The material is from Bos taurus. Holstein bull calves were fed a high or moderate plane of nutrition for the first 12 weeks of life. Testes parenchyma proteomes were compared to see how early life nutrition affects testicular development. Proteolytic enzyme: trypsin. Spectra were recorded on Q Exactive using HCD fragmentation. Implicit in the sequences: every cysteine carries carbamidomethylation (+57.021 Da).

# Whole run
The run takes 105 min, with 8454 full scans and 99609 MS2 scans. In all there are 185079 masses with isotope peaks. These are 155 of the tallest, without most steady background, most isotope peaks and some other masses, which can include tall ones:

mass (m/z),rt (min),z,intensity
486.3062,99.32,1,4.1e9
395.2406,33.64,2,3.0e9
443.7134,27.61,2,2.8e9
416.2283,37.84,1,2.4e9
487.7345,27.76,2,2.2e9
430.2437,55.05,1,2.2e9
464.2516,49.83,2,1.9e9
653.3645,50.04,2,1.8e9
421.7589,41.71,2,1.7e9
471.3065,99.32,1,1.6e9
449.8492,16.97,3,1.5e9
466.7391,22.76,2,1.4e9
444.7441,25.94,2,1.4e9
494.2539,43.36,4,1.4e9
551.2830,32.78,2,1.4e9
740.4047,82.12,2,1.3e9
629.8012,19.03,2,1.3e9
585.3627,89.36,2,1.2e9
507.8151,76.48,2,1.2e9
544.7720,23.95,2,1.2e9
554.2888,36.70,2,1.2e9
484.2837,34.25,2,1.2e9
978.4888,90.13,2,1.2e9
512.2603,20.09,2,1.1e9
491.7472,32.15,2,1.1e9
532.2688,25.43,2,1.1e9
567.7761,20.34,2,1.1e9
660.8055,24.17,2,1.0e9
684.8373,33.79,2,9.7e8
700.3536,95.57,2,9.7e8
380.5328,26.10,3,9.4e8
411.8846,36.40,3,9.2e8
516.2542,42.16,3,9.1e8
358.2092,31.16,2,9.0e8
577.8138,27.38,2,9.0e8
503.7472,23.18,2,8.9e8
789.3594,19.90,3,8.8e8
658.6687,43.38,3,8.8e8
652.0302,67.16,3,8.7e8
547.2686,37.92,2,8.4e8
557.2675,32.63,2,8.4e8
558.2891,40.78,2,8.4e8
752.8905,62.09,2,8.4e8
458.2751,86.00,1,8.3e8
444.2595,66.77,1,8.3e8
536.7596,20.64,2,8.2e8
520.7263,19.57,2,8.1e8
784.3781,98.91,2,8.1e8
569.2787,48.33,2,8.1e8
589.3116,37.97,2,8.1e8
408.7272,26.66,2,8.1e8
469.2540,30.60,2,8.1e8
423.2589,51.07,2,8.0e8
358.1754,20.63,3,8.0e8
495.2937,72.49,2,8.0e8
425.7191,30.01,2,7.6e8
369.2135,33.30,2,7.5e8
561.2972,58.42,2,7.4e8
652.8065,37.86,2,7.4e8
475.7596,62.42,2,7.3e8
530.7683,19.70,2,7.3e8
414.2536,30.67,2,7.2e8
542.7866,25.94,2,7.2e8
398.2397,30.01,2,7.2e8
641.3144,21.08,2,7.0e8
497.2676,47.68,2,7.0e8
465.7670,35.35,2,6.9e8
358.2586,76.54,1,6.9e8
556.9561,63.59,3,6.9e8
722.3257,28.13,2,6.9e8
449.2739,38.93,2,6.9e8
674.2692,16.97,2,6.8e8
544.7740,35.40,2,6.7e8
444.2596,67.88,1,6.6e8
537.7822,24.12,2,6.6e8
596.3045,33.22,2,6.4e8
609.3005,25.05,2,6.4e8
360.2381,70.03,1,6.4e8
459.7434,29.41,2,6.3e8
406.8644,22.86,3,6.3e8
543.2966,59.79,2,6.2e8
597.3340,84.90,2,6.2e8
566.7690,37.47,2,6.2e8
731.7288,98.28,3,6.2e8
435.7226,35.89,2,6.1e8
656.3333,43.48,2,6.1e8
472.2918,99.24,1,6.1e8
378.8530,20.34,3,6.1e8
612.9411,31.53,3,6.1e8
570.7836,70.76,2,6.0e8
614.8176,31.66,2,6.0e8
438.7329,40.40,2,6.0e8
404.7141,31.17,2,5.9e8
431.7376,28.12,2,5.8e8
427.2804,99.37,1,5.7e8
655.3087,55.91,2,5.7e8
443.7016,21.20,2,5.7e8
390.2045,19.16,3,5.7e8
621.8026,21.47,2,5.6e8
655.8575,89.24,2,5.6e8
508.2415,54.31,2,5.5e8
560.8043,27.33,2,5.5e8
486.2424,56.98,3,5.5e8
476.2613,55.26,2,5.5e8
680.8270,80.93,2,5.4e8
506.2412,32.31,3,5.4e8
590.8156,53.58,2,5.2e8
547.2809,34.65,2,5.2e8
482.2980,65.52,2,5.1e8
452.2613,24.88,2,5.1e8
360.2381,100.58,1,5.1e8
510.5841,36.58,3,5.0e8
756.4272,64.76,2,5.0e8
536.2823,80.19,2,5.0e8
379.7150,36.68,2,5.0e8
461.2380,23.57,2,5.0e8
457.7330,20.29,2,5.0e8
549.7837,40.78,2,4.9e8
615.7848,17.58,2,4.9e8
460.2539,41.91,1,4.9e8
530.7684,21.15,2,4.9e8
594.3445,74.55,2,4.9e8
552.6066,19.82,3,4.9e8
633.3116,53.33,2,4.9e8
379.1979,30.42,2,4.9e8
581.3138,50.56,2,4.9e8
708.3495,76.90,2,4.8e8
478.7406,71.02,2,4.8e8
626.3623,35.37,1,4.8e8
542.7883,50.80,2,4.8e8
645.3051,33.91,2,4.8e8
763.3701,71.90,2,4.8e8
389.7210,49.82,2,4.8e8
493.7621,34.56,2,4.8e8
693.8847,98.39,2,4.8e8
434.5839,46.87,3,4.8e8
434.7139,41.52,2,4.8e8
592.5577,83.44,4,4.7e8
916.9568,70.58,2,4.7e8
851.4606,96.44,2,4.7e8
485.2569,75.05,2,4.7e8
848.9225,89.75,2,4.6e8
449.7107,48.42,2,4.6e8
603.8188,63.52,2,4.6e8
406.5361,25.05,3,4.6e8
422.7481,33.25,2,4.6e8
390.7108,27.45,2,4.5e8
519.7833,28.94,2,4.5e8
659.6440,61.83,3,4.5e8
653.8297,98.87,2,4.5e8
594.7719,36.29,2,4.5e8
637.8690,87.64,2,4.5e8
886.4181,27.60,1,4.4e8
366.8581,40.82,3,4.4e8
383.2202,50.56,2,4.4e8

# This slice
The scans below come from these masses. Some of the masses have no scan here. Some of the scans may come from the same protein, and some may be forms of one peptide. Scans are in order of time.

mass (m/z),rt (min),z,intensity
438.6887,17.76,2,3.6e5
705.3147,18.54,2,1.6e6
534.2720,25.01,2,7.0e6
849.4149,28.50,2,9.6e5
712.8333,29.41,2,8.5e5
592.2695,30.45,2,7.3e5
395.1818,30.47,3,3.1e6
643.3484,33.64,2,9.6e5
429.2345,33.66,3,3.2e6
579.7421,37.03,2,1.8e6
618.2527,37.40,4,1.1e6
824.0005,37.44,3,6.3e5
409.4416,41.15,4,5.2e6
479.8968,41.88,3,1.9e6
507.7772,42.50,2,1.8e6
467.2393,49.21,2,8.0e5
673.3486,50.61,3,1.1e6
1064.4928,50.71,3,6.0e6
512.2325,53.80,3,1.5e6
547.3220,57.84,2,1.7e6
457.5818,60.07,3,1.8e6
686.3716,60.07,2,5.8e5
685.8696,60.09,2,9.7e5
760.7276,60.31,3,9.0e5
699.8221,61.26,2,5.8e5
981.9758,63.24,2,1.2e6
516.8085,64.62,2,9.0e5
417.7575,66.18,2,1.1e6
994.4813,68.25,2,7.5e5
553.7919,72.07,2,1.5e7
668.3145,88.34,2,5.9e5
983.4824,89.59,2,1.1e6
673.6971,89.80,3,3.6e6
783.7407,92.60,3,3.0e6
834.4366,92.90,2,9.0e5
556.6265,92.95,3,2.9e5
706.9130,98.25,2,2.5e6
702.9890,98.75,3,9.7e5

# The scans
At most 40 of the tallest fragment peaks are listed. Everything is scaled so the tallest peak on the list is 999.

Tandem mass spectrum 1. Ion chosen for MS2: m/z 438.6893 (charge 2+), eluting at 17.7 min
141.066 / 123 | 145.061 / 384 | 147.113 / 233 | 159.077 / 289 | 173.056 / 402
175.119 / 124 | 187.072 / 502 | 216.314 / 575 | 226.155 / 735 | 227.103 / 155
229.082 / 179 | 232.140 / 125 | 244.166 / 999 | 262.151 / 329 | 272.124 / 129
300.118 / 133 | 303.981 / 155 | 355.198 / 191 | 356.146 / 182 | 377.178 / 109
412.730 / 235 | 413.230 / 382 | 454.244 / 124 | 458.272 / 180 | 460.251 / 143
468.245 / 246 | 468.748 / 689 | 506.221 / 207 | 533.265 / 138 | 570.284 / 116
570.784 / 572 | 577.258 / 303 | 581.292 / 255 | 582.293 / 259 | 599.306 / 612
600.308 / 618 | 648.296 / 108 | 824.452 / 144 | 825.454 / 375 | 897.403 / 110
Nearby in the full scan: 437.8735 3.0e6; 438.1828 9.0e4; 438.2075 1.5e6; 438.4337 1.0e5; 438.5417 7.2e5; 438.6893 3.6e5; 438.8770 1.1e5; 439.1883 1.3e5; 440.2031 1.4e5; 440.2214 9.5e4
Candidate: [Acetyl]-ADAAEDSR (confidence 0.90)
From: Pre-rRNA-processing protein TSR2 homolog (TSR2, Q3T090)
Ions assigned:
175.119: y(1)
262.151: y(2)
377.178: y(3)
506.221: y(4)
577.258: y(5)
648.296: y(6)
229.082: b(2)
300.118: b(3)
272.124: a(3)

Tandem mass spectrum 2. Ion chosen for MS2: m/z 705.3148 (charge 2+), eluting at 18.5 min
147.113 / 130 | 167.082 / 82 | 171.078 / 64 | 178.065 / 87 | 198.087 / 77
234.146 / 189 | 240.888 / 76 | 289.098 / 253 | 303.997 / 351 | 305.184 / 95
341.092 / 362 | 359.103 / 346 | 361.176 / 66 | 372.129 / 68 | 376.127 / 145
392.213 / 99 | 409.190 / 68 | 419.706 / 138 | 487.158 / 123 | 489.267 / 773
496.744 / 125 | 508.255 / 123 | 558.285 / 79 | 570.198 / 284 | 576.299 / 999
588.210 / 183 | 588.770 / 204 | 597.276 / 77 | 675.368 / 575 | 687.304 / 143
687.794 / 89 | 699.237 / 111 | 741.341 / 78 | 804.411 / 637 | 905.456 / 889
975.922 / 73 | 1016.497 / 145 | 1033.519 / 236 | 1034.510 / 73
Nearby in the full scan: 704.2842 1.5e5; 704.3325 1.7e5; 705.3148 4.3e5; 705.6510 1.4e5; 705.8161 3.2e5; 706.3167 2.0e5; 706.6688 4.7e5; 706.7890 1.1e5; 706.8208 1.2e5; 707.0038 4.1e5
Candidate: ESCQTEVSPSASK (confidence 0.99)
From: Crystallin beta-gamma domain containing 3 (CRYBG3, G3MZ11)
Ions assigned:
147.113: y(1)
234.146: y(2)
305.184: y(3)
392.213: y(4)
489.267: y(5)
576.299: y(6)
675.368: y(7)
804.411: y(8)
905.456: y(9)
1033.519: y(10)
597.276: y(11)^2
558.285: y(6)-H2O
1016.497: y(10)-NH3
508.255: y(10)-H2O^2
588.770: y(11)-NH3^2
359.103: b(3)-H2O
487.158: b(4)-H2O
588.210: b(5)-H2O
289.098: int CQ
376.127: int SCQ

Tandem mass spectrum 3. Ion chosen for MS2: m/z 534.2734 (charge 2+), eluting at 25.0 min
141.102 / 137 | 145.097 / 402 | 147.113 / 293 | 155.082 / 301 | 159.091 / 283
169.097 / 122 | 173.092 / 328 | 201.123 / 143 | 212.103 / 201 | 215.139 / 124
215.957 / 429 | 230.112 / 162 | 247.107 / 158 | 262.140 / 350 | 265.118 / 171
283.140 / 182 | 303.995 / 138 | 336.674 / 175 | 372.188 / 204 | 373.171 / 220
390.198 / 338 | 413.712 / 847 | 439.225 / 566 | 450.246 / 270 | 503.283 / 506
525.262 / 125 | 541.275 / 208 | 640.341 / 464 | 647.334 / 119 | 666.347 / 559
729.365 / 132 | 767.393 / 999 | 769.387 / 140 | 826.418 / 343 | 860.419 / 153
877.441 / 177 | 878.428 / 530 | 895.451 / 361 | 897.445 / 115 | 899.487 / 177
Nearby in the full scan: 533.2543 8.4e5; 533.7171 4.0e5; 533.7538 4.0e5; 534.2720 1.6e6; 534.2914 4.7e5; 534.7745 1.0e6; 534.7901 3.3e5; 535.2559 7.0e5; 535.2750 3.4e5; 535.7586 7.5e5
Candidate: ATQTYLQDK (confidence 0.99)
From: YLP motif-containing protein 1 (YLPM1, E1BGC5)
Ions assigned:
147.113: y(1)
262.140: y(2)
390.198: y(3)
503.283: y(4)
666.347: y(5)
767.393: y(6)
895.451: y(7)
173.092: b(2)
372.188: y(3)-H2O
373.171: y(3)-NH3
877.441: y(7)-H2O
878.428: y(7)-NH3
439.225: y(7)-H2O^2
155.082: b(2)-H2O
283.140: b(3)-H2O
145.097: a(2)
525.262: parent-H2O^2
212.103: int TQ-H2O
230.112: int TQ
247.107: int TY-H2O
265.118: int TY

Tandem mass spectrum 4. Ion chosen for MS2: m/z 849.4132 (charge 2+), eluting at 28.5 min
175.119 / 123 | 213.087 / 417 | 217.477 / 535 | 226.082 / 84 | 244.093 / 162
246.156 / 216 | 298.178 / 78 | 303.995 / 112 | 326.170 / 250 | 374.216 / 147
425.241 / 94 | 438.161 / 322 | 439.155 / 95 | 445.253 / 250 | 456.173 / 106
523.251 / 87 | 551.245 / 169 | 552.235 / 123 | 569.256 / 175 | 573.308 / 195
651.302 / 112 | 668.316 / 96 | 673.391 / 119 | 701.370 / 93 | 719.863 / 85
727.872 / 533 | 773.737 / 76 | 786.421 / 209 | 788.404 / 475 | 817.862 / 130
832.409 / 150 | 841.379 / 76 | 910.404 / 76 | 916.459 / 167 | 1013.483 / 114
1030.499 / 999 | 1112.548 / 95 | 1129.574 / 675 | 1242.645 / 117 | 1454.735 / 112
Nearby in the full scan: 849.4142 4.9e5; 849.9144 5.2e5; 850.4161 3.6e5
Candidate: ENPDIVNQSQQAQAR (confidence 0.99)
From: RBR-type E3 ubiquitin transferase (ARIH2, E1B8R6)
Ions assigned:
175.119: y(1)
246.156: y(2)
374.216: y(3)
445.253: y(4)
573.308: y(5)
701.370: y(6)
788.404: y(7)
916.459: y(8)
1030.499: y(9)
1129.574: y(10)
1242.645: y(11)
1454.735: y(13)
727.872: y(13)^2
244.093: b(2)
456.173: b(4)
569.256: b(5)
1013.483: y(9)-NH3
1112.548: y(10)-NH3
226.082: b(2)-H2O
438.161: b(4)-H2O
551.245: b(5)-H2O
552.235: b(5)-NH3
651.302: b(6)-NH3
213.087: int PD
326.170: int PDI
425.241: int PDIV

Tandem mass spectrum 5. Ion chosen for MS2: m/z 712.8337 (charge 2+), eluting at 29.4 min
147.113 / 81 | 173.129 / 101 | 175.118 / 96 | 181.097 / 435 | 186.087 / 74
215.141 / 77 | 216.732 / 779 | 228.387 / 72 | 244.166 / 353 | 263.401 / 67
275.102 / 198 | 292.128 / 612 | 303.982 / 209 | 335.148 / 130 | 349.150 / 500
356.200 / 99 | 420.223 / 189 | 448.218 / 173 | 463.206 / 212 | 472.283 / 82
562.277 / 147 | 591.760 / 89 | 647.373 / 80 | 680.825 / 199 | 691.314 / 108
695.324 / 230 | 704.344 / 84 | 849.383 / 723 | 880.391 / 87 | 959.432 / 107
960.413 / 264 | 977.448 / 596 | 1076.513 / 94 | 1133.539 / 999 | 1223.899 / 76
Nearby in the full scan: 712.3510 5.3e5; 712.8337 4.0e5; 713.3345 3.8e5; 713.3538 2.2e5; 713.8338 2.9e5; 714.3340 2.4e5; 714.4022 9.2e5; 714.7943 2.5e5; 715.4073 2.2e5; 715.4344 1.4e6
Candidate: YQGVQGTEVGACR (confidence 0.99)
From: Crystallin beta-gamma domain containing 3 (CRYBG3, G3MZ11)
Ions assigned:
175.118: y(1)
335.148: y(2)
463.206: y(4)
562.277: y(5)
691.314: y(6)
849.383: y(8)
977.448: y(9)
1076.513: y(10)
1133.539: y(11)
292.128: b(2)
349.150: b(3)
448.218: b(4)
959.432: y(9)-H2O
960.413: y(9)-NH3
275.102: b(2)-NH3
420.223: a(4)
186.087: int QG

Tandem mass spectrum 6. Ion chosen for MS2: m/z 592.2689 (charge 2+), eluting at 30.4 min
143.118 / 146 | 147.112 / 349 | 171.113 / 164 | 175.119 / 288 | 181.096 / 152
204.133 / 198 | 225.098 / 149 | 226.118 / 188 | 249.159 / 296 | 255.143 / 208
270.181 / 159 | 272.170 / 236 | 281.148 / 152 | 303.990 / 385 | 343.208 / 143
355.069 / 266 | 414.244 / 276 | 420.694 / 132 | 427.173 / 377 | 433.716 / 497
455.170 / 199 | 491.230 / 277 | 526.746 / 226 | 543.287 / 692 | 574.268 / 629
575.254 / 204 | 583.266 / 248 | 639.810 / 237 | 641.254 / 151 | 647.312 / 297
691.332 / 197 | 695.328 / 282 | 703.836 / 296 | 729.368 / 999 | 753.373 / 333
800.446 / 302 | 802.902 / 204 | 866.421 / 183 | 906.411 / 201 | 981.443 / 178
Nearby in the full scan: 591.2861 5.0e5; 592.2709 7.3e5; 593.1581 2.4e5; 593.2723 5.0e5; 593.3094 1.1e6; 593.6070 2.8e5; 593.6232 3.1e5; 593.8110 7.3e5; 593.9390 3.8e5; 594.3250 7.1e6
Candidate: MADHWEAAPR (confidence 0.99)
From: YLP motif-containing protein 1 (YLPM1, E1BGC5)
Ions assigned:
175.119: y(1)
272.170: y(2)
343.208: y(3)
414.244: y(4)
543.287: y(5)
729.368: y(6)
866.421: y(7)
433.716: y(7)^2
981.443: y(8)
491.230: y(8)^2
526.746: y(9)^2
455.170: b(4)
641.254: b(5)
255.143: y(2)-NH3
427.173: a(4)
583.266: parent-H2O^2

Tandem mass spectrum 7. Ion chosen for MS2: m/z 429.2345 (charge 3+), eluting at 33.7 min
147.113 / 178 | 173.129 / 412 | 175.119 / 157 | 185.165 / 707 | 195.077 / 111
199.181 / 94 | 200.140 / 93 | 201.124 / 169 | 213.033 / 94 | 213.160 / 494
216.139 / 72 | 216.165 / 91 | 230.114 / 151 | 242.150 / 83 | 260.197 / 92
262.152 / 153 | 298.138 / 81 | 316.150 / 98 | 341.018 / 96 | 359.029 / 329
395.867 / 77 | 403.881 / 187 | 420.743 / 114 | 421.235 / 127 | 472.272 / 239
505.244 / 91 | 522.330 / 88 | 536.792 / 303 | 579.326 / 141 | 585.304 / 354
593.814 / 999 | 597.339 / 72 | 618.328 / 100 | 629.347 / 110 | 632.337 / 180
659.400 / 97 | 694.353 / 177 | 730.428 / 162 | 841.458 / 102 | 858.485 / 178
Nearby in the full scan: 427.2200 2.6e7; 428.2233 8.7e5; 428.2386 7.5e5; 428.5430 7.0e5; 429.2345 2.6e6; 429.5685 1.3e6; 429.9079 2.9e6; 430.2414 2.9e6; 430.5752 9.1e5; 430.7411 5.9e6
Candidate: VNELREELQR (confidence 0.90)
From: Heterogeneous nuclear ribonucleoprotein U like 1 (HNRNPUL1, F6Q807)
Ions assigned:
175.119: y(1)
472.272: y(7)^2
536.792: y(8)^2
593.814: y(9)^2
585.304: y(9)-NH3^2

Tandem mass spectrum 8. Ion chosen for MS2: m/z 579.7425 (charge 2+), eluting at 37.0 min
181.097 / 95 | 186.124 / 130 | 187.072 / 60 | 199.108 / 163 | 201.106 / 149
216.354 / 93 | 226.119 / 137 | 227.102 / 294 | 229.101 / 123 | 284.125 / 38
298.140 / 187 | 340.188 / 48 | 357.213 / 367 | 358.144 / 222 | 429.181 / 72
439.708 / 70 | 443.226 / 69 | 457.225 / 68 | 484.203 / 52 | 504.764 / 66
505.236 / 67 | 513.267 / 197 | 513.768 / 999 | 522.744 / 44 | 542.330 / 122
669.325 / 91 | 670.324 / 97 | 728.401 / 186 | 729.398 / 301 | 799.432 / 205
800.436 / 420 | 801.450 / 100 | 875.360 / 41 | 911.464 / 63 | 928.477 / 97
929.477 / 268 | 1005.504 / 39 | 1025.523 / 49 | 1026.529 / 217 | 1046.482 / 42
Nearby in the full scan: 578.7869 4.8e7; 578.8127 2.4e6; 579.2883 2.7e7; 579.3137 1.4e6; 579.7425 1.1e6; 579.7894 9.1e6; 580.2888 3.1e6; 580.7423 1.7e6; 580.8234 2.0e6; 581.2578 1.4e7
Candidate: DPAFYEECK (confidence 0.60)
From: COX assembly mitochondrial protein homolog (CMC1, Q3SZM6), if the peptide is right
Ions assigned:
875.360: y(6)
284.125: b(3)
429.181: y(6)-H2O^2
Likely co-fragmented peptide: MPEAGEGKPQI, 2+, precursor 578.79. Ions: b(2) 229.101, y(3) 357.213, b(3) 358.144, y(5) 542.330, y(8) 799.432, y(9) 928.477, y(10) 1025.523

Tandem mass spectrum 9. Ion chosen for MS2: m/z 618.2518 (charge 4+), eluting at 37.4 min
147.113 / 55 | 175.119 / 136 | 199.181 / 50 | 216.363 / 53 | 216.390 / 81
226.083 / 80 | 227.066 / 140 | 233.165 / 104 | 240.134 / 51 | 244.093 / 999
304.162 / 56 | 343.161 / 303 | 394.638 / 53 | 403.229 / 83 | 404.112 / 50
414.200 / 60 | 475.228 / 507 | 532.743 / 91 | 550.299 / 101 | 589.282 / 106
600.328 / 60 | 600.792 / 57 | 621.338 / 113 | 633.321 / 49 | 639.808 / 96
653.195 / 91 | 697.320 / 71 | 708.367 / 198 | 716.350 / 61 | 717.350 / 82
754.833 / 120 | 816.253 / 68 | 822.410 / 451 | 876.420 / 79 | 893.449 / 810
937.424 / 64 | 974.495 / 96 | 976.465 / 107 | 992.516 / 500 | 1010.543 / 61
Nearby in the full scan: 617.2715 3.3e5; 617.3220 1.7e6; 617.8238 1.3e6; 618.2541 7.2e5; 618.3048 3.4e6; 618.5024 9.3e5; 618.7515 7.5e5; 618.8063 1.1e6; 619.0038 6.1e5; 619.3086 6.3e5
Candidate: ECEHDYQDDTLDPYNREDR (confidence 0.90)
From: YLP motif-containing protein 1 (YLPM1, E1BGC5)
Ions assigned:
175.119: y(1)
475.228: y(7)^2
532.743: y(8)^2
589.282: y(9)^2
639.808: y(10)^2
697.320: y(11)^2
754.833: y(12)^2
653.195: b(5)-H2O
816.253: b(6)-H2O
Likely co-fragmented peptide: DQVANSAFVER, 2+, precursor 618.30. Ions: b(2) 244.093, y(2) 304.162, b(3) 343.161, y(3) 403.229, b(4) 414.200, y(4) 550.299, y(5) 621.338, y(6) 708.367, y(7) 822.410, y(8) 893.449, y(9) 992.516

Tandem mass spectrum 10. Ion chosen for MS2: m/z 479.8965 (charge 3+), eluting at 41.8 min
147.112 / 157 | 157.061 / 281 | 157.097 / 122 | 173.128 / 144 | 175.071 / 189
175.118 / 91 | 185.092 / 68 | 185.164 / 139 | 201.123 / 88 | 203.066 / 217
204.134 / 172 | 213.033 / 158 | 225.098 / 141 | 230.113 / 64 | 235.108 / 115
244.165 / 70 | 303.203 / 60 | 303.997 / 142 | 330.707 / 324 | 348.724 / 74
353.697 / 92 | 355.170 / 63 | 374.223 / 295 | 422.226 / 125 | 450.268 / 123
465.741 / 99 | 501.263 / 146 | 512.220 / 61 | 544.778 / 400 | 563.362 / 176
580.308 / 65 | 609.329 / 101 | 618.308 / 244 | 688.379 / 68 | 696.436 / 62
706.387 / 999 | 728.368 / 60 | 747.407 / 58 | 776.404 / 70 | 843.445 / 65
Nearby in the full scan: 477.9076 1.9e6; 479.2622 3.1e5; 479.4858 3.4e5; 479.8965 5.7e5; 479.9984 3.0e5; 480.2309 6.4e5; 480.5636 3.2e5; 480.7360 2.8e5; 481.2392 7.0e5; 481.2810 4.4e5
Candidate: SDFSASHPTFVSR (confidence 0.99)
From: Crystallin beta-gamma domain containing 3 (CRYBG3, G3MZ11)
Ions assigned:
175.118: y(1)
609.329: y(5)
706.387: y(6)
353.697: y(6)^2
843.445: y(7)
422.226: y(7)^2
465.741: y(8)^2
501.263: y(9)^2
544.778: y(10)^2
618.308: y(11)^2
203.066: b(2)
688.379: y(6)-H2O
175.071: a(2)
225.098: int SH
235.108: int FS

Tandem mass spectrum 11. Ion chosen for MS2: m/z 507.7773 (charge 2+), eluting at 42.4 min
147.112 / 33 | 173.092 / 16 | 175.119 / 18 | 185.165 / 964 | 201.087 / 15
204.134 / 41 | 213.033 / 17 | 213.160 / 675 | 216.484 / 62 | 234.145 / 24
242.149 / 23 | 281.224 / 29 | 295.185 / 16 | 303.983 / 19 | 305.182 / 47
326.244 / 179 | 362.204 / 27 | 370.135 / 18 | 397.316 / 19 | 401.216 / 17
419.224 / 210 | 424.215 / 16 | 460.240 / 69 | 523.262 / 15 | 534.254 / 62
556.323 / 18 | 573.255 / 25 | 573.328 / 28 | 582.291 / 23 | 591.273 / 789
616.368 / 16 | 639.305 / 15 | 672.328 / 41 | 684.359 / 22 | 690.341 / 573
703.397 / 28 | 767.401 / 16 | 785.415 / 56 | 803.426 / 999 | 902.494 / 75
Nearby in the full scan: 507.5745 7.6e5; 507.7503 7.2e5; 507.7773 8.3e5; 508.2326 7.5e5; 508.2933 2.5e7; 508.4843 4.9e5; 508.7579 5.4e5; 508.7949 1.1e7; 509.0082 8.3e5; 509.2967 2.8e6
Candidate: EALQLPESK (confidence 0.90)
From: Crystallin beta-gamma domain containing 3 (CRYBG3, G3MZ11)
Ions assigned:
147.112: y(1)
234.145: y(2)
460.240: y(4)
573.328: y(5)
201.087: b(2)
684.359: y(6)-NH3
424.215: b(4)-H2O
173.092: a(2)

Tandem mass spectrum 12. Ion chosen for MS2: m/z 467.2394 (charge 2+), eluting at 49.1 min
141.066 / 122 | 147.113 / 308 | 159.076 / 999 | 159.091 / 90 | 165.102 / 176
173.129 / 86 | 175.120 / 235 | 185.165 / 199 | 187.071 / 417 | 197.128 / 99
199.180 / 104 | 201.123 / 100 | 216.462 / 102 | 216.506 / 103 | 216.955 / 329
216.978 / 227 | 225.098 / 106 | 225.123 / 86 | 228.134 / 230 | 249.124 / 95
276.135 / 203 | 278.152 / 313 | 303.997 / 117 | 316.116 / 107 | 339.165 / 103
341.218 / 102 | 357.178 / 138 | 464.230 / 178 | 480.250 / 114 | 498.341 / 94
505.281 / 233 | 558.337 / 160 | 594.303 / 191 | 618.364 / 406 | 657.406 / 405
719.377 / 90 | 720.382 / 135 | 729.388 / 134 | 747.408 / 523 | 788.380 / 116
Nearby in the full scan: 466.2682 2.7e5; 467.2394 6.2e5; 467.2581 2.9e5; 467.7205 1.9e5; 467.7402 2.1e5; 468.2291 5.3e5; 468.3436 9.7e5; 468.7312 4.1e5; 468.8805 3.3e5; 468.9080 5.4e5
Candidate: DAELNIMK (confidence 0.98)
From: Crystallin beta-gamma domain containing 3 (CRYBG3, G3MZ11)
Ions assigned:
147.113: y(1)
278.152: y(2)
505.281: y(4)
618.364: y(5)
747.408: y(6)
187.071: b(2)
316.116: b(3)
159.076: a(2)
228.134: int LN
339.165: int ELN-H2O
341.218: int LNI
357.178: int ELN

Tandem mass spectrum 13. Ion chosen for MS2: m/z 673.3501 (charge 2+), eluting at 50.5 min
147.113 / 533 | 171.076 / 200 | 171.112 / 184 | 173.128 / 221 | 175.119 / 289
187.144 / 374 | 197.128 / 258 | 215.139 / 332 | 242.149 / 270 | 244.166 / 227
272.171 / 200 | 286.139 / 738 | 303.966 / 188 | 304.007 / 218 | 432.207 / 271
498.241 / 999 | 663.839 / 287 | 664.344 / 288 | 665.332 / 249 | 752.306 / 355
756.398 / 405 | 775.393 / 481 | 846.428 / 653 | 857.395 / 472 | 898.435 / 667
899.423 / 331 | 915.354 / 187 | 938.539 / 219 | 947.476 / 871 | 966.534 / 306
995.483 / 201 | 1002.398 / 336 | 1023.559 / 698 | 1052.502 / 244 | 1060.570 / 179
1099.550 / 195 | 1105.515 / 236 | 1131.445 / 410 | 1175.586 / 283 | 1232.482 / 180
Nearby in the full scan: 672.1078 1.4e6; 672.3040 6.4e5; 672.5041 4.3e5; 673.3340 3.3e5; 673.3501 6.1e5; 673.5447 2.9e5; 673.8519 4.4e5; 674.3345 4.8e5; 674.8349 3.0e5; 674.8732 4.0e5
Candidate: VADLTATEQELR (confidence 0.99)
From: Golgin subfamily A member 1 (GOLGA1, E1BFF9)
Ions assigned:
175.119: y(1)
775.393: y(6)
846.428: y(7)
947.476: y(8)
1175.586: y(10)
171.112: b(2)
286.139: b(3)
664.344: parent-H2O^2

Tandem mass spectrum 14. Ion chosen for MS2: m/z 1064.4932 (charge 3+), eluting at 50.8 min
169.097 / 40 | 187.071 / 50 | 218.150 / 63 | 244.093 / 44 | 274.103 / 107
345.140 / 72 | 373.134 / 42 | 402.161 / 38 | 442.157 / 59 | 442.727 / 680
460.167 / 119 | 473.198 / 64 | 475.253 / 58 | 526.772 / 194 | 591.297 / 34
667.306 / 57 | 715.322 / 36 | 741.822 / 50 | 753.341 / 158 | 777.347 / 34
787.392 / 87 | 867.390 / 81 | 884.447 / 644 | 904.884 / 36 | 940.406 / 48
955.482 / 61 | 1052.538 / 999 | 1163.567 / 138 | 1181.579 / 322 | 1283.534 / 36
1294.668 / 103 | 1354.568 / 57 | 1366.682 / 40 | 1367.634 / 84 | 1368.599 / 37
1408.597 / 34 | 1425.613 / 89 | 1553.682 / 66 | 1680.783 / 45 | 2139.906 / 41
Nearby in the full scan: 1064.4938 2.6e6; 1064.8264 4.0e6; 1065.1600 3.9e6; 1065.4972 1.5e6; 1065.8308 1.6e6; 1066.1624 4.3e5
Candidate: GEGESPPVNGTEEAAGATGDAIEPAPPSQGAEAK (confidence 0.99)
From: MARCKS-related protein (MARCKSL1, Q0VBZ9)
Ions assigned:
218.150: y(2)
475.253: y(5)
787.392: y(8)
884.447: y(9)
442.727: y(9)^2
955.482: y(10)
1052.538: y(11)
526.772: y(11)^2
1181.579: y(12)
591.297: y(12)^2
1294.668: y(13)
187.071: b(2)
244.093: b(3)
373.134: b(4)
460.167: b(5)
753.341: b(8)
867.390: b(9)
1283.534: b(13)
1354.568: b(14)
1425.613: b(15)
1553.682: b(17)
1163.567: y(12)-H2O
442.157: b(5)-H2O
1408.597: b(15)-NH3
345.140: a(4)
169.097: int PA
274.103: int GES
402.161: int NGTE

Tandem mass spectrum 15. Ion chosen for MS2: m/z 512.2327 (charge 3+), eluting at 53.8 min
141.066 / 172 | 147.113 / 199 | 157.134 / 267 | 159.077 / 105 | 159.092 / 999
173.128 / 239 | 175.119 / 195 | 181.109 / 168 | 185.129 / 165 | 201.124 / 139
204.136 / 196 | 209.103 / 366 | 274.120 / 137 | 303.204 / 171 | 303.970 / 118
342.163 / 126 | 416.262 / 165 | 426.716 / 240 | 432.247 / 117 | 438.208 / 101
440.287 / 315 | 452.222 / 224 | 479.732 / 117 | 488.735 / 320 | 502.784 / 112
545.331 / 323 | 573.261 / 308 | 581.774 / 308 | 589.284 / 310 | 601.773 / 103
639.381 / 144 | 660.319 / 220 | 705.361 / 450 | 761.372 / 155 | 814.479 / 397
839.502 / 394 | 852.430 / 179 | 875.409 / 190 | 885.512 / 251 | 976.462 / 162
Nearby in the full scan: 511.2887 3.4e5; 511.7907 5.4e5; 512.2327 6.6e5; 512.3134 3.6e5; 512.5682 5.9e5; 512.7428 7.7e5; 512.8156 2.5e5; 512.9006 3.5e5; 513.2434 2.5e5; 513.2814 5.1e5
Candidate: ADWWTNTAHYNR (confidence 0.99)
From: Pre-mRNA-processing-splicing factor 8 (PRPF8, A7Z025)
Ions assigned:
175.119: y(1)
452.222: y(3)
589.284: y(4)
660.319: y(5)
761.372: y(6)
875.409: y(7)
438.208: y(7)^2
976.462: y(8)
488.735: y(8)^2
581.774: y(9)^2
479.732: y(8)-H2O^2
573.261: y(9)-NH3^2
159.077: a(2)
159.092: immonium W
Likely co-fragmented peptide: GDFCIEVGK, 2+, precursor 512.74. Ions: y(1) 147.113, y(2) 204.136, y(3) 303.204, y(4) 432.247, y(5) 545.331, y(6) 705.361, y(7) 852.430

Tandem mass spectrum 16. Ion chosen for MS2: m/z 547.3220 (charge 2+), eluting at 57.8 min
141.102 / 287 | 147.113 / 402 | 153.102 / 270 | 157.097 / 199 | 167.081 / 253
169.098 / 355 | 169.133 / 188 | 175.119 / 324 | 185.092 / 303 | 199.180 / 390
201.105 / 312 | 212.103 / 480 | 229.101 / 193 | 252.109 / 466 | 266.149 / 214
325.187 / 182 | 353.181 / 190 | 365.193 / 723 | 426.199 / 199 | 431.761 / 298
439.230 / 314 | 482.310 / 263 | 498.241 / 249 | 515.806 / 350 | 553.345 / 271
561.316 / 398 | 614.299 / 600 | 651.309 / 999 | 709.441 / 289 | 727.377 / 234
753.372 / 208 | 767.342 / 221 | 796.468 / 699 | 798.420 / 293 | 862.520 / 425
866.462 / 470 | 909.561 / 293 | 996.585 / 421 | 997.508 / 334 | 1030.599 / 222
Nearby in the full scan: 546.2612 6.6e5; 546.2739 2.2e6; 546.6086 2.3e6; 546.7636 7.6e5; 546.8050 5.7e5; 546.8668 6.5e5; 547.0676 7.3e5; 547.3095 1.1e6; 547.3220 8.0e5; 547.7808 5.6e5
Candidate: PSLSGVAPLPR (confidence 0.90)
Ions assigned:
175.119: y(1)
482.310: y(4)
553.345: y(5)
709.441: y(7)
796.468: y(8)
909.561: y(9)
996.585: y(10)
185.092: b(2)
167.081: b(2)-H2O
157.097: a(2)
325.187: int GVAP
Likely co-fragmented peptide: NHLPVPNVDPDTYR, 3+, precursor 546.28. Ions: b(2) 252.109, b(3) 365.193, y(3) 439.230, b(5) 561.316, y(5) 651.309

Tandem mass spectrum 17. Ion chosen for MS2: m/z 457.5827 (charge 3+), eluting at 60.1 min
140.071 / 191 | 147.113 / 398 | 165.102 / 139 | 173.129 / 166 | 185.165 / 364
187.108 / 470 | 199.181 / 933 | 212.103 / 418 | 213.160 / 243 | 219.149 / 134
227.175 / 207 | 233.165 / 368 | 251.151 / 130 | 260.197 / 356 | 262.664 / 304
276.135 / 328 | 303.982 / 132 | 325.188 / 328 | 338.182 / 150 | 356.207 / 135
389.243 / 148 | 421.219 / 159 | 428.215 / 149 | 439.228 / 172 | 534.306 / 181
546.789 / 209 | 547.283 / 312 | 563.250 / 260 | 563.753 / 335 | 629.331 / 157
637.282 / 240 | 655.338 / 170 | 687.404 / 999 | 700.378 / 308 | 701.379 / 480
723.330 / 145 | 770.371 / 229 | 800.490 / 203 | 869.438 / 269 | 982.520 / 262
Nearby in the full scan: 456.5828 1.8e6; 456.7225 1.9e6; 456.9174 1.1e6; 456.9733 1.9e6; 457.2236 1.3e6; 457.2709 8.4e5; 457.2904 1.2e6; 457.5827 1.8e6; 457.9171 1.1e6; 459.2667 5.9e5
Candidate: IFQLVDHEEIK (confidence 0.99)
From: Crystallin beta-gamma domain containing 3 (CRYBG3, G3MZ11)
Ions assigned:
147.113: y(1)
260.197: y(2)
389.243: y(3)
655.338: y(5)
770.371: y(6)
869.438: y(7)
982.520: y(8)
629.331: y(10)^2
546.789: y(9)-H2O^2
547.283: y(9)-NH3^2
233.165: a(2)

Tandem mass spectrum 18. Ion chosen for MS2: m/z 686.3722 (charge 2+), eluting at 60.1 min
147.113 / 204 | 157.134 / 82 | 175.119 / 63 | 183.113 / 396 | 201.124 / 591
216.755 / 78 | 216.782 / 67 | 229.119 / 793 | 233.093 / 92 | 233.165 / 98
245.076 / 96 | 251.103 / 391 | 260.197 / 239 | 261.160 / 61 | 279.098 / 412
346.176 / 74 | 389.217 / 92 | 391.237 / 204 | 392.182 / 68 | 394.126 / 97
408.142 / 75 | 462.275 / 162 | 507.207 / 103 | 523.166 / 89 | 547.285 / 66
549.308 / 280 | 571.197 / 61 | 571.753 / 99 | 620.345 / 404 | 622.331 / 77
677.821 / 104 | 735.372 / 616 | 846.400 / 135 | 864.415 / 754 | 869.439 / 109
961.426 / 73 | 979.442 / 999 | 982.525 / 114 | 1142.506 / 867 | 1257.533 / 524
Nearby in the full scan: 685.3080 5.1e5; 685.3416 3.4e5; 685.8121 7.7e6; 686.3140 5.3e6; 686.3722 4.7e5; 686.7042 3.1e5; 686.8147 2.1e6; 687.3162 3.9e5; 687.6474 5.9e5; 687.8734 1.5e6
Candidate: IFQLVDHEEIK at M+1 (confidence 0.50)
From: Crystallin beta-gamma domain containing 3 (CRYBG3, G3MZ11), if the peptide is right
Ions assigned:
147.113: y(1)
260.197: y(2)
869.439: y(7)
982.525: y(8)
261.160: b(2)
389.217: b(3)
547.285: y(9)-NH3^2
233.165: a(2)

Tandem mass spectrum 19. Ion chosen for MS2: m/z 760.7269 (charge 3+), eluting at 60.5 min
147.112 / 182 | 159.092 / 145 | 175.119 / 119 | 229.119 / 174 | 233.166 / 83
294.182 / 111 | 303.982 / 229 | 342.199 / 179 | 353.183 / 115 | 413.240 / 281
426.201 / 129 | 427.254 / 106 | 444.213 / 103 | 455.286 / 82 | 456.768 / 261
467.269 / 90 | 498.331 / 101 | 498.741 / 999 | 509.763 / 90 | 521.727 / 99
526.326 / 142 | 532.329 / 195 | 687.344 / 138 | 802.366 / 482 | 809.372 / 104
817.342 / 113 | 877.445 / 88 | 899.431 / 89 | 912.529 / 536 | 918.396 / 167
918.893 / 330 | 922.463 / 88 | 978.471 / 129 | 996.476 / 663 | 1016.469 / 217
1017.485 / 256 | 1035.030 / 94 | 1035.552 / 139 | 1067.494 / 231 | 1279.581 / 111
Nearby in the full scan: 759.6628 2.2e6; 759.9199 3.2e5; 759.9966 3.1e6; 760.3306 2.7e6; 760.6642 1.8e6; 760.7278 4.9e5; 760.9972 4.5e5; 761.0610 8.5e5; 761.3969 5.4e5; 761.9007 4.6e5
Candidate: NPPTYEDPQAVGVPAVAVDGRK (confidence 0.60)
From: Target of myb1 like 2 membrane trafficking protein (TOM1L2, A0A3Q1N3D0), if the peptide is right
Ions assigned:
147.112: y(1)
912.529: y(9)
456.768: y(9)^2
1035.030: y(20)^2
817.342: b(7)

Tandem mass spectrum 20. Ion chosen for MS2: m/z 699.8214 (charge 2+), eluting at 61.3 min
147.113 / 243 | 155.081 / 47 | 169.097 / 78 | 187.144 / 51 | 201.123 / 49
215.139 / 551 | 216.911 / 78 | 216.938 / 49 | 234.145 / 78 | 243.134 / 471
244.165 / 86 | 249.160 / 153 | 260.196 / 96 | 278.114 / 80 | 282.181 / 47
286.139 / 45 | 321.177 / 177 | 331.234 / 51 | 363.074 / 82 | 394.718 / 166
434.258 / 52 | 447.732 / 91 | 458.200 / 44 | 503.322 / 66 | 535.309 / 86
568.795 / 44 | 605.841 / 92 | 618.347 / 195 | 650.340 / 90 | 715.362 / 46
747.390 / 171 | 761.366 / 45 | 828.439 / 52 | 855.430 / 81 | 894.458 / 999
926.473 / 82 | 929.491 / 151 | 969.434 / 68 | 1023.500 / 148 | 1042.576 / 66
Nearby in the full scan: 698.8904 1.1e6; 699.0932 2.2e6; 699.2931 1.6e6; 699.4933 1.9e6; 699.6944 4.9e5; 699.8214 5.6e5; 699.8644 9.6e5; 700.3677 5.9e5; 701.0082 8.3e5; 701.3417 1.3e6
Candidate: PGFQGECIDFTK (confidence 0.50)
From: Crystallin beta-gamma domain containing 3 (CRYBG3, G3MZ11), if the peptide is right
Ions assigned:
147.113: y(1)
969.434: y(8)
155.081: b(2)

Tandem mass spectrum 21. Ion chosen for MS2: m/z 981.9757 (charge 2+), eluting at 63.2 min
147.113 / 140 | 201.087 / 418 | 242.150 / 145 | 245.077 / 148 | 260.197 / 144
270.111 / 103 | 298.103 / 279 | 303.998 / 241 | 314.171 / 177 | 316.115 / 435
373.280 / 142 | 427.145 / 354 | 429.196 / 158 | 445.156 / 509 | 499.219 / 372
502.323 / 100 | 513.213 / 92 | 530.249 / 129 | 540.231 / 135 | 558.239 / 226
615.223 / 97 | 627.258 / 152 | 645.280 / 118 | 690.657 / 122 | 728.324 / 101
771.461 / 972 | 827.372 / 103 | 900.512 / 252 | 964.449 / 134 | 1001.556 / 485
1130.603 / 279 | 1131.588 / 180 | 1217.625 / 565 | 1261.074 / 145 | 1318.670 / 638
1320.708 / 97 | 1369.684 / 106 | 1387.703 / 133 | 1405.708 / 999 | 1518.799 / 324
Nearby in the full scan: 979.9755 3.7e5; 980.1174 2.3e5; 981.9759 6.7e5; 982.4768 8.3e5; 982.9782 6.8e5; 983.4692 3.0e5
Candidate: EDAELSTSETEPTAEILK (confidence 0.99)
From: Crystallin beta-gamma domain containing 3 (CRYBG3, G3MZ11)
Ions assigned:
147.113: y(1)
260.197: y(2)
373.280: y(3)
502.323: y(4)
771.461: y(7)
900.512: y(8)
1001.556: y(9)
1130.603: y(10)
1217.625: y(11)
1318.670: y(12)
1405.708: y(13)
1518.799: y(14)
245.077: b(2)
316.115: b(3)
445.156: b(4)
558.239: b(5)
645.280: b(6)
1387.703: y(13)-H2O
298.103: b(3)-H2O
427.145: b(4)-H2O
540.231: b(5)-H2O
627.258: b(6)-H2O
530.249: a(5)
201.087: int AE
314.171: int AEL
429.196: int DAEL

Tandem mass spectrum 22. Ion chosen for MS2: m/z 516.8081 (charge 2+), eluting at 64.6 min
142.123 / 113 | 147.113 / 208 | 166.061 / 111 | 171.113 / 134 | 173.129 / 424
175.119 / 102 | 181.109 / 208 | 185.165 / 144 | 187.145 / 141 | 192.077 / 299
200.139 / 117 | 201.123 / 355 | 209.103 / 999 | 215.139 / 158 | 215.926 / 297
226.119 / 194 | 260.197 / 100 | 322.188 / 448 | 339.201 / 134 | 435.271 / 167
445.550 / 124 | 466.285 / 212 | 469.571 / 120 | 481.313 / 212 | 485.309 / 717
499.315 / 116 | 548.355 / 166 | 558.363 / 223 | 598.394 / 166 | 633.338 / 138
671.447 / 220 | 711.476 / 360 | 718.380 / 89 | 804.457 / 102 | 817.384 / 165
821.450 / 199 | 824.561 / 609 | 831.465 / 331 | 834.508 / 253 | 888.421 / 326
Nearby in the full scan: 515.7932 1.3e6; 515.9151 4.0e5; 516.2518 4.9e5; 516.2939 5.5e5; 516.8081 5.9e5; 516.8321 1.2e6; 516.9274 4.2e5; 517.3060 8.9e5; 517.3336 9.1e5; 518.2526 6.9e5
Candidate: TPYLALGAVK (confidence 0.90)
From: Integrin alpha-9 (ITGA9, F1MMH2)
Ions assigned:
147.113: y(1)
558.363: y(6)
671.447: y(7)
834.508: y(8)
466.285: y(9)^2
171.113: a(2)
Likely co-fragmented peptide: AHLLLPQLK, 2+, precursor 516.83. Ions: b(2) 209.103, y(2) 260.197, b(3) 322.188, b(4) 435.271, y(4) 485.309, b(5) 548.355, y(5) 598.394, y(6) 711.476, y(7) 824.561

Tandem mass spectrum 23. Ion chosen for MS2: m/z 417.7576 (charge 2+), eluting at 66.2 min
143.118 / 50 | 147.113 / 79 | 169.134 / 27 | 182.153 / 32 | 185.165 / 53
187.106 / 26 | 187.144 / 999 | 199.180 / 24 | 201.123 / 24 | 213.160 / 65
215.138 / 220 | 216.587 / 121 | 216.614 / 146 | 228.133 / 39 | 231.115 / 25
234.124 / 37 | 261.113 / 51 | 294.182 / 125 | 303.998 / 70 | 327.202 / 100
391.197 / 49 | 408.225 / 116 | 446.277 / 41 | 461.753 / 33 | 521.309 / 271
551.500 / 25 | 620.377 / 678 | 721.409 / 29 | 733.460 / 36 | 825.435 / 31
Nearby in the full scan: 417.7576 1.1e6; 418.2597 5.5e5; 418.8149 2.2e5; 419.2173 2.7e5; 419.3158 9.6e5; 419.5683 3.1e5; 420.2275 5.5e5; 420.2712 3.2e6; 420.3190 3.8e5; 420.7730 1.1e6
Candidate: TLVLNFK (confidence 0.99)
From: Crystallin beta-gamma domain containing 3 (CRYBG3, G3MZ11)
Ions assigned:
147.113: y(1)
294.182: y(2)
408.225: y(3)
521.309: y(4)
620.377: y(5)
733.460: y(6)
215.138: b(2)
391.197: y(3)-NH3
187.144: a(2)
185.165: int LV-CO
213.160: int LV
228.133: int LN
327.202: int VLN

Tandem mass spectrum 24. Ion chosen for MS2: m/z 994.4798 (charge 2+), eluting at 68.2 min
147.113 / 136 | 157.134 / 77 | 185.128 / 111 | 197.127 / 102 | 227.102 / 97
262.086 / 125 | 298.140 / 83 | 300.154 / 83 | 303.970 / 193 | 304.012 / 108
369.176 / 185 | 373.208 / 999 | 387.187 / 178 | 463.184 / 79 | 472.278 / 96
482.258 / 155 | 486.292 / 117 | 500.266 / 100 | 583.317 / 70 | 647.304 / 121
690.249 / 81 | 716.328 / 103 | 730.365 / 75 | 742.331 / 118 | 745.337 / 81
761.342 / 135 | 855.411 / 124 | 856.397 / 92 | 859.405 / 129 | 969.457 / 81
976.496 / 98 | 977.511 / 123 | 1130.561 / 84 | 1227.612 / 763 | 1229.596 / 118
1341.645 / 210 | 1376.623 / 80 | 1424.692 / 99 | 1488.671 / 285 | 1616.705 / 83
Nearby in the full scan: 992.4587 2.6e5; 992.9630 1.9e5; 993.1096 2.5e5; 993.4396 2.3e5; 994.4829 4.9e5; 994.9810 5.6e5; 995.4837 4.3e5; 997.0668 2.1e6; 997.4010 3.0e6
Candidate: AIDSIM[Oxidation]NPGTLEEDIPEK (confidence 0.99)
From: Crystallin beta-gamma domain containing 3 (CRYBG3, G3MZ11)
Ions assigned:
147.113: y(1)
373.208: y(3)
486.292: y(4)
730.365: y(6)
859.405: y(7)
1130.561: y(10)
1227.612: y(11)
1341.645: y(12)
1488.671: y(13)
185.128: b(2)
300.154: b(3)
387.187: b(4)
500.266: b(5)
647.304: b(6)
761.342: b(7)
583.317: y(5)-H2O
1424.692: y(13)-CH4SO
369.176: b(4)-H2O
482.258: b(5)-H2O
157.134: a(2)
472.278: a(5)
227.102: int PE
262.086: int M[Oxidation]N
463.184: int DSIM[Oxidation]

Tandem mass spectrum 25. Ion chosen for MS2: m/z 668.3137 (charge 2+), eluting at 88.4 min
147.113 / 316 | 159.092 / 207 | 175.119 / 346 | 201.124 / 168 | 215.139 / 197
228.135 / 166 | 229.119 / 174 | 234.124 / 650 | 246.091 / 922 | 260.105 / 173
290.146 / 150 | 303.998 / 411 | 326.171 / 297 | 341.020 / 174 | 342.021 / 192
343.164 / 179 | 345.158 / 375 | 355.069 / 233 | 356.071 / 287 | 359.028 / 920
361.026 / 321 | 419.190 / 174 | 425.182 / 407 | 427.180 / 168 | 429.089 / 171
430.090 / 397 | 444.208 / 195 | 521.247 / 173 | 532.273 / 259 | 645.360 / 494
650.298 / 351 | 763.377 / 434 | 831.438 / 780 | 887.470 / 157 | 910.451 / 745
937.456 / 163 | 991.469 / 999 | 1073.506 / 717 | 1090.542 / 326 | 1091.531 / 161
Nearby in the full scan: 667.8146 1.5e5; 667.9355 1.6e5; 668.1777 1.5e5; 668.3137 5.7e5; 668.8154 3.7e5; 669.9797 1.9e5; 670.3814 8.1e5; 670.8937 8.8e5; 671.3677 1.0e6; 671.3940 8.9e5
Candidate: MNVCWLLEDR (confidence 0.99)
From: Crystallin beta-gamma domain containing 3 (CRYBG3, G3MZ11)
Ions assigned:
175.119: y(1)
290.146: y(2)
419.190: y(3)
532.273: y(4)
645.360: y(5)
831.438: y(6)
991.469: y(7)
1090.542: y(8)
246.091: b(2)
345.158: b(3)
1073.506: y(8)-NH3
260.105: int VC
159.092: immonium W

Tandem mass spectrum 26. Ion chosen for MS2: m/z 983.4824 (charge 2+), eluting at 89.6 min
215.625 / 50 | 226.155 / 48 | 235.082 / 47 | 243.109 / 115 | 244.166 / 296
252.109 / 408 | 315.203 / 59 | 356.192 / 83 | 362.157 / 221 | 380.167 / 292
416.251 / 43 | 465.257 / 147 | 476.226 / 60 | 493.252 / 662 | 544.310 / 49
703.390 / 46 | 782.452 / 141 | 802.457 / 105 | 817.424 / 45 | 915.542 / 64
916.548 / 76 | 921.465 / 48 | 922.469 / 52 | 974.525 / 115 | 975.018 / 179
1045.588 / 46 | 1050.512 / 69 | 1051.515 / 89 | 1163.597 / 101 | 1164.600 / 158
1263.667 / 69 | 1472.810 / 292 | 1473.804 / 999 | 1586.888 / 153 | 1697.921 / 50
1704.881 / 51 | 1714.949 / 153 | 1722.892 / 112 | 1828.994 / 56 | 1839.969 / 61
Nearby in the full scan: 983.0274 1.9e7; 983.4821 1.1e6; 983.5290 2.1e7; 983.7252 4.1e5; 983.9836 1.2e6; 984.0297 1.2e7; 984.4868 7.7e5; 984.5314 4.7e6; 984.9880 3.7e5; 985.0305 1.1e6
Candidate: EAFASEDSSFLPNPSVLR (confidence 0.60); IGGHQKSM[Oxidation]YLDIEYAPK (confidence 0.05)
Another sequence also explains some of the peaks.
From: Crystallin beta-gamma domain containing 3 (CRYBG3, G3MZ11), if the peptide is right
Ions assigned under the best match:
782.452: y(7)

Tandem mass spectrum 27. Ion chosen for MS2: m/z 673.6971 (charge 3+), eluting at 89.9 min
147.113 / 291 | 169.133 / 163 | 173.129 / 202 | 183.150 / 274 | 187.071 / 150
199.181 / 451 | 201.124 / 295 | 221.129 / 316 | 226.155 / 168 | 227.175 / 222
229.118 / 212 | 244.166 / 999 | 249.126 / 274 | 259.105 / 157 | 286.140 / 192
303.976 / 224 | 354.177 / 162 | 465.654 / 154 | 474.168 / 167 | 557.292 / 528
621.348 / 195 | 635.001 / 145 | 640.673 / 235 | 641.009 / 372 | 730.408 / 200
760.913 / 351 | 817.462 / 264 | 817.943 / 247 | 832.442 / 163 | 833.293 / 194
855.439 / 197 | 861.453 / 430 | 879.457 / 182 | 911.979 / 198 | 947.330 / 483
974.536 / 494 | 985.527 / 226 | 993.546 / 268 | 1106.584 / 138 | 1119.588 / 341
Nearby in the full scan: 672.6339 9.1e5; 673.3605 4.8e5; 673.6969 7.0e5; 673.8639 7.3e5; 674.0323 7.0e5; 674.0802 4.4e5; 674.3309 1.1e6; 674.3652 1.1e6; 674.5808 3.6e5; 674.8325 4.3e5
Candidate: VPIDVTHEGASLTNLLDPK (confidence 0.60)
From: Crystallin beta-gamma domain containing 3 (CRYBG3, G3MZ11), if the peptide is right
Ions assigned:
147.113: y(1)
244.166: y(2)
855.439: y(16)^2
911.979: y(17)^2
640.673: y(18)^3
226.155: y(2)-H2O
879.457: b(17)-H2O^2
169.133: a(2)
641.009: y(18)^3 M+1

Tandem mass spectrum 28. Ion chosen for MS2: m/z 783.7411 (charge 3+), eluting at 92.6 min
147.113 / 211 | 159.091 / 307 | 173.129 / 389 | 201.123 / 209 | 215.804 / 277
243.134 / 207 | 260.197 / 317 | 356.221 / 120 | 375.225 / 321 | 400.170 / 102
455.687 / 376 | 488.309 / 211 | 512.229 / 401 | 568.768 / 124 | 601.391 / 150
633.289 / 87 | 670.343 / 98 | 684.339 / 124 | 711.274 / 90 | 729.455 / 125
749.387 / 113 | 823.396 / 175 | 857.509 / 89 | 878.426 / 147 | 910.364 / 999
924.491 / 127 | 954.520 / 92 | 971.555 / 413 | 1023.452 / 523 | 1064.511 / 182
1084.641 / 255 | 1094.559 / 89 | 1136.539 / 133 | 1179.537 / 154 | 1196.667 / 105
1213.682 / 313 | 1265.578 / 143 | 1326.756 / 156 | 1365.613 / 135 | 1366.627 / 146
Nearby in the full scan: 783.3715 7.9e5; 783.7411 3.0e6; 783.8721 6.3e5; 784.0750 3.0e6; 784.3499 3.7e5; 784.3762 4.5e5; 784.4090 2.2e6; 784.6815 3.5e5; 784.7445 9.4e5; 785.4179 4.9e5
Candidate: NGGHETDAQILELNQQLLDLK (confidence 0.99)
From: Microtubule-associated protein RP/EB family member 3 (MAPRE3, A0AAF6DLX7)
Ions assigned:
147.113: y(1)
260.197: y(2)
375.225: y(3)
488.309: y(4)
601.391: y(5)
729.455: y(6)
857.509: y(7)
971.555: y(8)
1084.641: y(9)
1213.682: y(10)
1326.756: y(11)
711.274: b(7)
910.364: b(9)
455.687: b(9)^2
1023.452: b(10)
512.229: b(10)^2
1136.539: b(11)
568.768: b(11)^2
1265.578: b(12)
633.289: b(12)^2
356.221: y(6)-H2O^2
954.520: y(8)-NH3
1196.667: y(10)-NH3
243.134: int LE

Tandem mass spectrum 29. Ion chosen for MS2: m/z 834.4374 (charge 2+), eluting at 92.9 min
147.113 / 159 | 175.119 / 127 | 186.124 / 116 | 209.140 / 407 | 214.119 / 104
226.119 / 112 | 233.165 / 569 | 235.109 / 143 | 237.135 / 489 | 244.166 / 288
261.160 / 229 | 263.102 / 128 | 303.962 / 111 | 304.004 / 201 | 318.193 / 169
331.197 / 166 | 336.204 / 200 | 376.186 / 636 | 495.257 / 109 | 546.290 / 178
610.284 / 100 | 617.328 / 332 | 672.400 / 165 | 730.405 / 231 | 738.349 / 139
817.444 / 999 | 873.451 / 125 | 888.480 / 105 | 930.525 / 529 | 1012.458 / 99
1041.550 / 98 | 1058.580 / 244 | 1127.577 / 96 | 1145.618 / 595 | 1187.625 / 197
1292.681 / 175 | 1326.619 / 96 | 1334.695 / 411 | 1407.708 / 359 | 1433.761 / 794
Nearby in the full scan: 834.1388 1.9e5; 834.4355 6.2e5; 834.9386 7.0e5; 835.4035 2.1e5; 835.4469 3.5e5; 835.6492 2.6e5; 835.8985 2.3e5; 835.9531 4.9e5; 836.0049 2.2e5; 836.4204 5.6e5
Candidate: IFDFSQLSLANTSPK (confidence 0.99)
From: Crystallin beta-gamma domain containing 3 (CRYBG3, G3MZ11)
Ions assigned:
147.113: y(1)
244.166: y(2)
331.197: y(3)
546.290: y(5)
617.328: y(6)
730.405: y(7)
817.444: y(8)
930.525: y(9)
1058.580: y(10)
1145.618: y(11)
1292.681: y(12)
1407.708: y(13)
261.160: b(2)
376.186: b(3)
610.284: b(5)
738.349: b(6)
1041.550: y(10)-NH3
233.165: a(2)
235.109: int FS
263.102: int FD

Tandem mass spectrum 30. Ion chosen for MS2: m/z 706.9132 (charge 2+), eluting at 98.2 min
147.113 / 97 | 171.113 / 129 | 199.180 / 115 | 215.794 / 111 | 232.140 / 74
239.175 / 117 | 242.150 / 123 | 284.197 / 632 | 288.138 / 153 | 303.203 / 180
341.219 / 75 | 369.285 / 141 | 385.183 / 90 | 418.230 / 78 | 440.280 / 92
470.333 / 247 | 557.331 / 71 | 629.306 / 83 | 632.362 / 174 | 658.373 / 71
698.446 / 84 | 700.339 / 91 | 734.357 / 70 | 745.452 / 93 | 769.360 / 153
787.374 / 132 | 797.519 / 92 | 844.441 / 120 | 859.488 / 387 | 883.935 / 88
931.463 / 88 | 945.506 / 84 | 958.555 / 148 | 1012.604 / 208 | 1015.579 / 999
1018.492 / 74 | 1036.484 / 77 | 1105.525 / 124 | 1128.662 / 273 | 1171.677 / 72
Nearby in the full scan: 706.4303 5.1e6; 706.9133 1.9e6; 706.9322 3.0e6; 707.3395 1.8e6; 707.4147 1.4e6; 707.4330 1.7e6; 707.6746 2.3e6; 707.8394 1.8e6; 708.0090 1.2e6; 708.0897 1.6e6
Candidate: VGMLSQVDIPILK (confidence 0.99)
From: Crystallin beta-gamma domain containing 3 (CRYBG3, G3MZ11)
Ions assigned:
147.113: y(1)
470.333: y(4)
698.446: y(6)
797.519: y(7)
1012.604: y(9)
288.138: b(3)
Likely co-fragmented peptide: LGLIGVNLTLDGVK, 2+, precursor 706.43. Ions: b(2) 171.113, b(3) 284.197, y(3) 303.203, y(4) 418.230, y(6) 632.362, y(8) 859.488, y(9) 958.555, y(10) 1015.579, y(11) 1128.662

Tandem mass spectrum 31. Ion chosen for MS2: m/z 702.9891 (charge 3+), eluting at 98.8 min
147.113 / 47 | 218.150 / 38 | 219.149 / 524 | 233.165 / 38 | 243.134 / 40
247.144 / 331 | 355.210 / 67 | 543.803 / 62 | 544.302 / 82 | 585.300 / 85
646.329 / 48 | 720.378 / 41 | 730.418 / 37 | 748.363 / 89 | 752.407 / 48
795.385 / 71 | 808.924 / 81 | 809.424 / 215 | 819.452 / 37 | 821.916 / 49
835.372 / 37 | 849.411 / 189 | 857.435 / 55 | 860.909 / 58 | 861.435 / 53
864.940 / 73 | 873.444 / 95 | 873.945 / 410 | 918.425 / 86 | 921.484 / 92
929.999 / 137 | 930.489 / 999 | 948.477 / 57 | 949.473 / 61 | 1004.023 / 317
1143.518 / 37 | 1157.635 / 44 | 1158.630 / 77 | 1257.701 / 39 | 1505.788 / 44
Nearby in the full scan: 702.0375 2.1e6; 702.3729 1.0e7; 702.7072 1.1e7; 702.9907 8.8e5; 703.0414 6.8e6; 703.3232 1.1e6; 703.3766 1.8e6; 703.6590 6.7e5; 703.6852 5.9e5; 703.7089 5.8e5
Candidate: GDVDMSEVEHFMPILMEK (confidence 0.90)
From: AP-1 complex subunit mu-1 (AP1M1, Q2KJ81)
Ions assigned:
147.113: y(1)
730.418: y(6)
795.385: y(13)^2
860.909: y(14)^2
918.425: y(15)^2
Likely co-fragmented peptide: VFLENVIRDAVTYTEHAK, 3+, precursor 702.37. Ions: y(2) 218.150, b(2) 247.144, y(3) 355.210, y(5) 585.300, y(6) 748.363, y(7) 849.411, y(8) 948.477, b(10) 1157.635

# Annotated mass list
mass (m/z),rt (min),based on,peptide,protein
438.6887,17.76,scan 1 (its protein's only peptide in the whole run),[Acetyl]-ADAAEDSR,TSR2 (rests on one peptide)
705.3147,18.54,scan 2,ESCQTEVSPSASK,CRYBG3
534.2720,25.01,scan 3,ATQTYLQDK,YLPM1
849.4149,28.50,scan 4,ENPDIVNQSQQAQAR,ARIH2
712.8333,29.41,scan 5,YQGVQGTEVGACR,CRYBG3
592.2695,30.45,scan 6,MADHWEAAPR,YLPM1
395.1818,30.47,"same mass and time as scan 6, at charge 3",MADHWEAAPR,YLPM1
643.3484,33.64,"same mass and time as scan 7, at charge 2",VNELREELQR,HNRNPUL1
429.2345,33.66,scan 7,VNELREELQR,HNRNPUL1
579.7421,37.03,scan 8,DPAFYEECK (uncertain),"CMC1, if the peptide is right"
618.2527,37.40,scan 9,ECEHDYQDDTLDPYNREDR,YLPM1
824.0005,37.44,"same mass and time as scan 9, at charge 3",ECEHDYQDDTLDPYNREDR,YLPM1
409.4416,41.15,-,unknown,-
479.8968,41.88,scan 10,SDFSASHPTFVSR,CRYBG3
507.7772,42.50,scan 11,EALQLPESK,CRYBG3
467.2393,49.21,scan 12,DAELNIMK,CRYBG3
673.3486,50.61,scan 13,VADLTATEQELR,GOLGA1
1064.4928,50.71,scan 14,GEGESPPVNGTEEAAGATGDAIEPAPPSQGAEAK,MARCKSL1
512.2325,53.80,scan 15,ADWWTNTAHYNR,PRPF8
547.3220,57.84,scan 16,PSLSGVAPLPR,-
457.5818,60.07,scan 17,IFQLVDHEEIK,CRYBG3
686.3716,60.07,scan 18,IFQLVDHEEIK at M+1 (uncertain),"CRYBG3, if the peptide is right"
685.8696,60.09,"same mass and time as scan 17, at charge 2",IFQLVDHEEIK,CRYBG3
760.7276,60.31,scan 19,NPPTYEDPQAVGVPAVAVDGRK (uncertain),"TOM1L2, if the peptide is right"
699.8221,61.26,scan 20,PGFQGECIDFTK (uncertain),"CRYBG3, if the peptide is right"
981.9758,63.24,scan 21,EDAELSTSETEPTAEILK,CRYBG3
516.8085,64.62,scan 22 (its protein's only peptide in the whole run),TPYLALGAVK,ITGA9 (rests on one peptide)
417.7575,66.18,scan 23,TLVLNFK,CRYBG3
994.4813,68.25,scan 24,AIDSIM[Oxidation]NPGTLEEDIPEK,CRYBG3
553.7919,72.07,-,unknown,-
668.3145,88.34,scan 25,MNVCWLLEDR,CRYBG3
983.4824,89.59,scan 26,EAFASEDSSFLPNPSVLR (uncertain),"CRYBG3, if the peptide is right"
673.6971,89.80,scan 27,VPIDVTHEGASLTNLLDPK (uncertain),"CRYBG3, if the peptide is right"
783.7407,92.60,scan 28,NGGHETDAQILELNQQLLDLK,MAPRE3
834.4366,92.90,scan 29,IFDFSQLSLANTSPK,CRYBG3
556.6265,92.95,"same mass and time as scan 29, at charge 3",IFDFSQLSLANTSPK,CRYBG3
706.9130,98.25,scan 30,VGMLSQVDIPILK,CRYBG3
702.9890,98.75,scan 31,GDVDMSEVEHFMPILMEK,AP1M1

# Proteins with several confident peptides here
- Scans 2, 5, 10, 11, 12, 17, 21, 23, 24, 25, 29 and 30: 12 peptides of Crystallin beta-gamma domain containing 3 (CRYBG3, G3MZ11). These scans cover residues 455-463, 638-663, 867-877, 887-912, 961-975, 1207-1224, 1275-1284, 1447-1453, 1529-1536 and 1552-1569 of its 2903 residues. Scans 18, 20, 26 and 27 may belong here too.
- Scans 3, 6 and 9: 3 peptides of YLP motif-containing protein 1 (YLPM1, E1BGC5). These scans cover residues 492-500, 1229-1247 and 1982-1991 of its 2145 residues.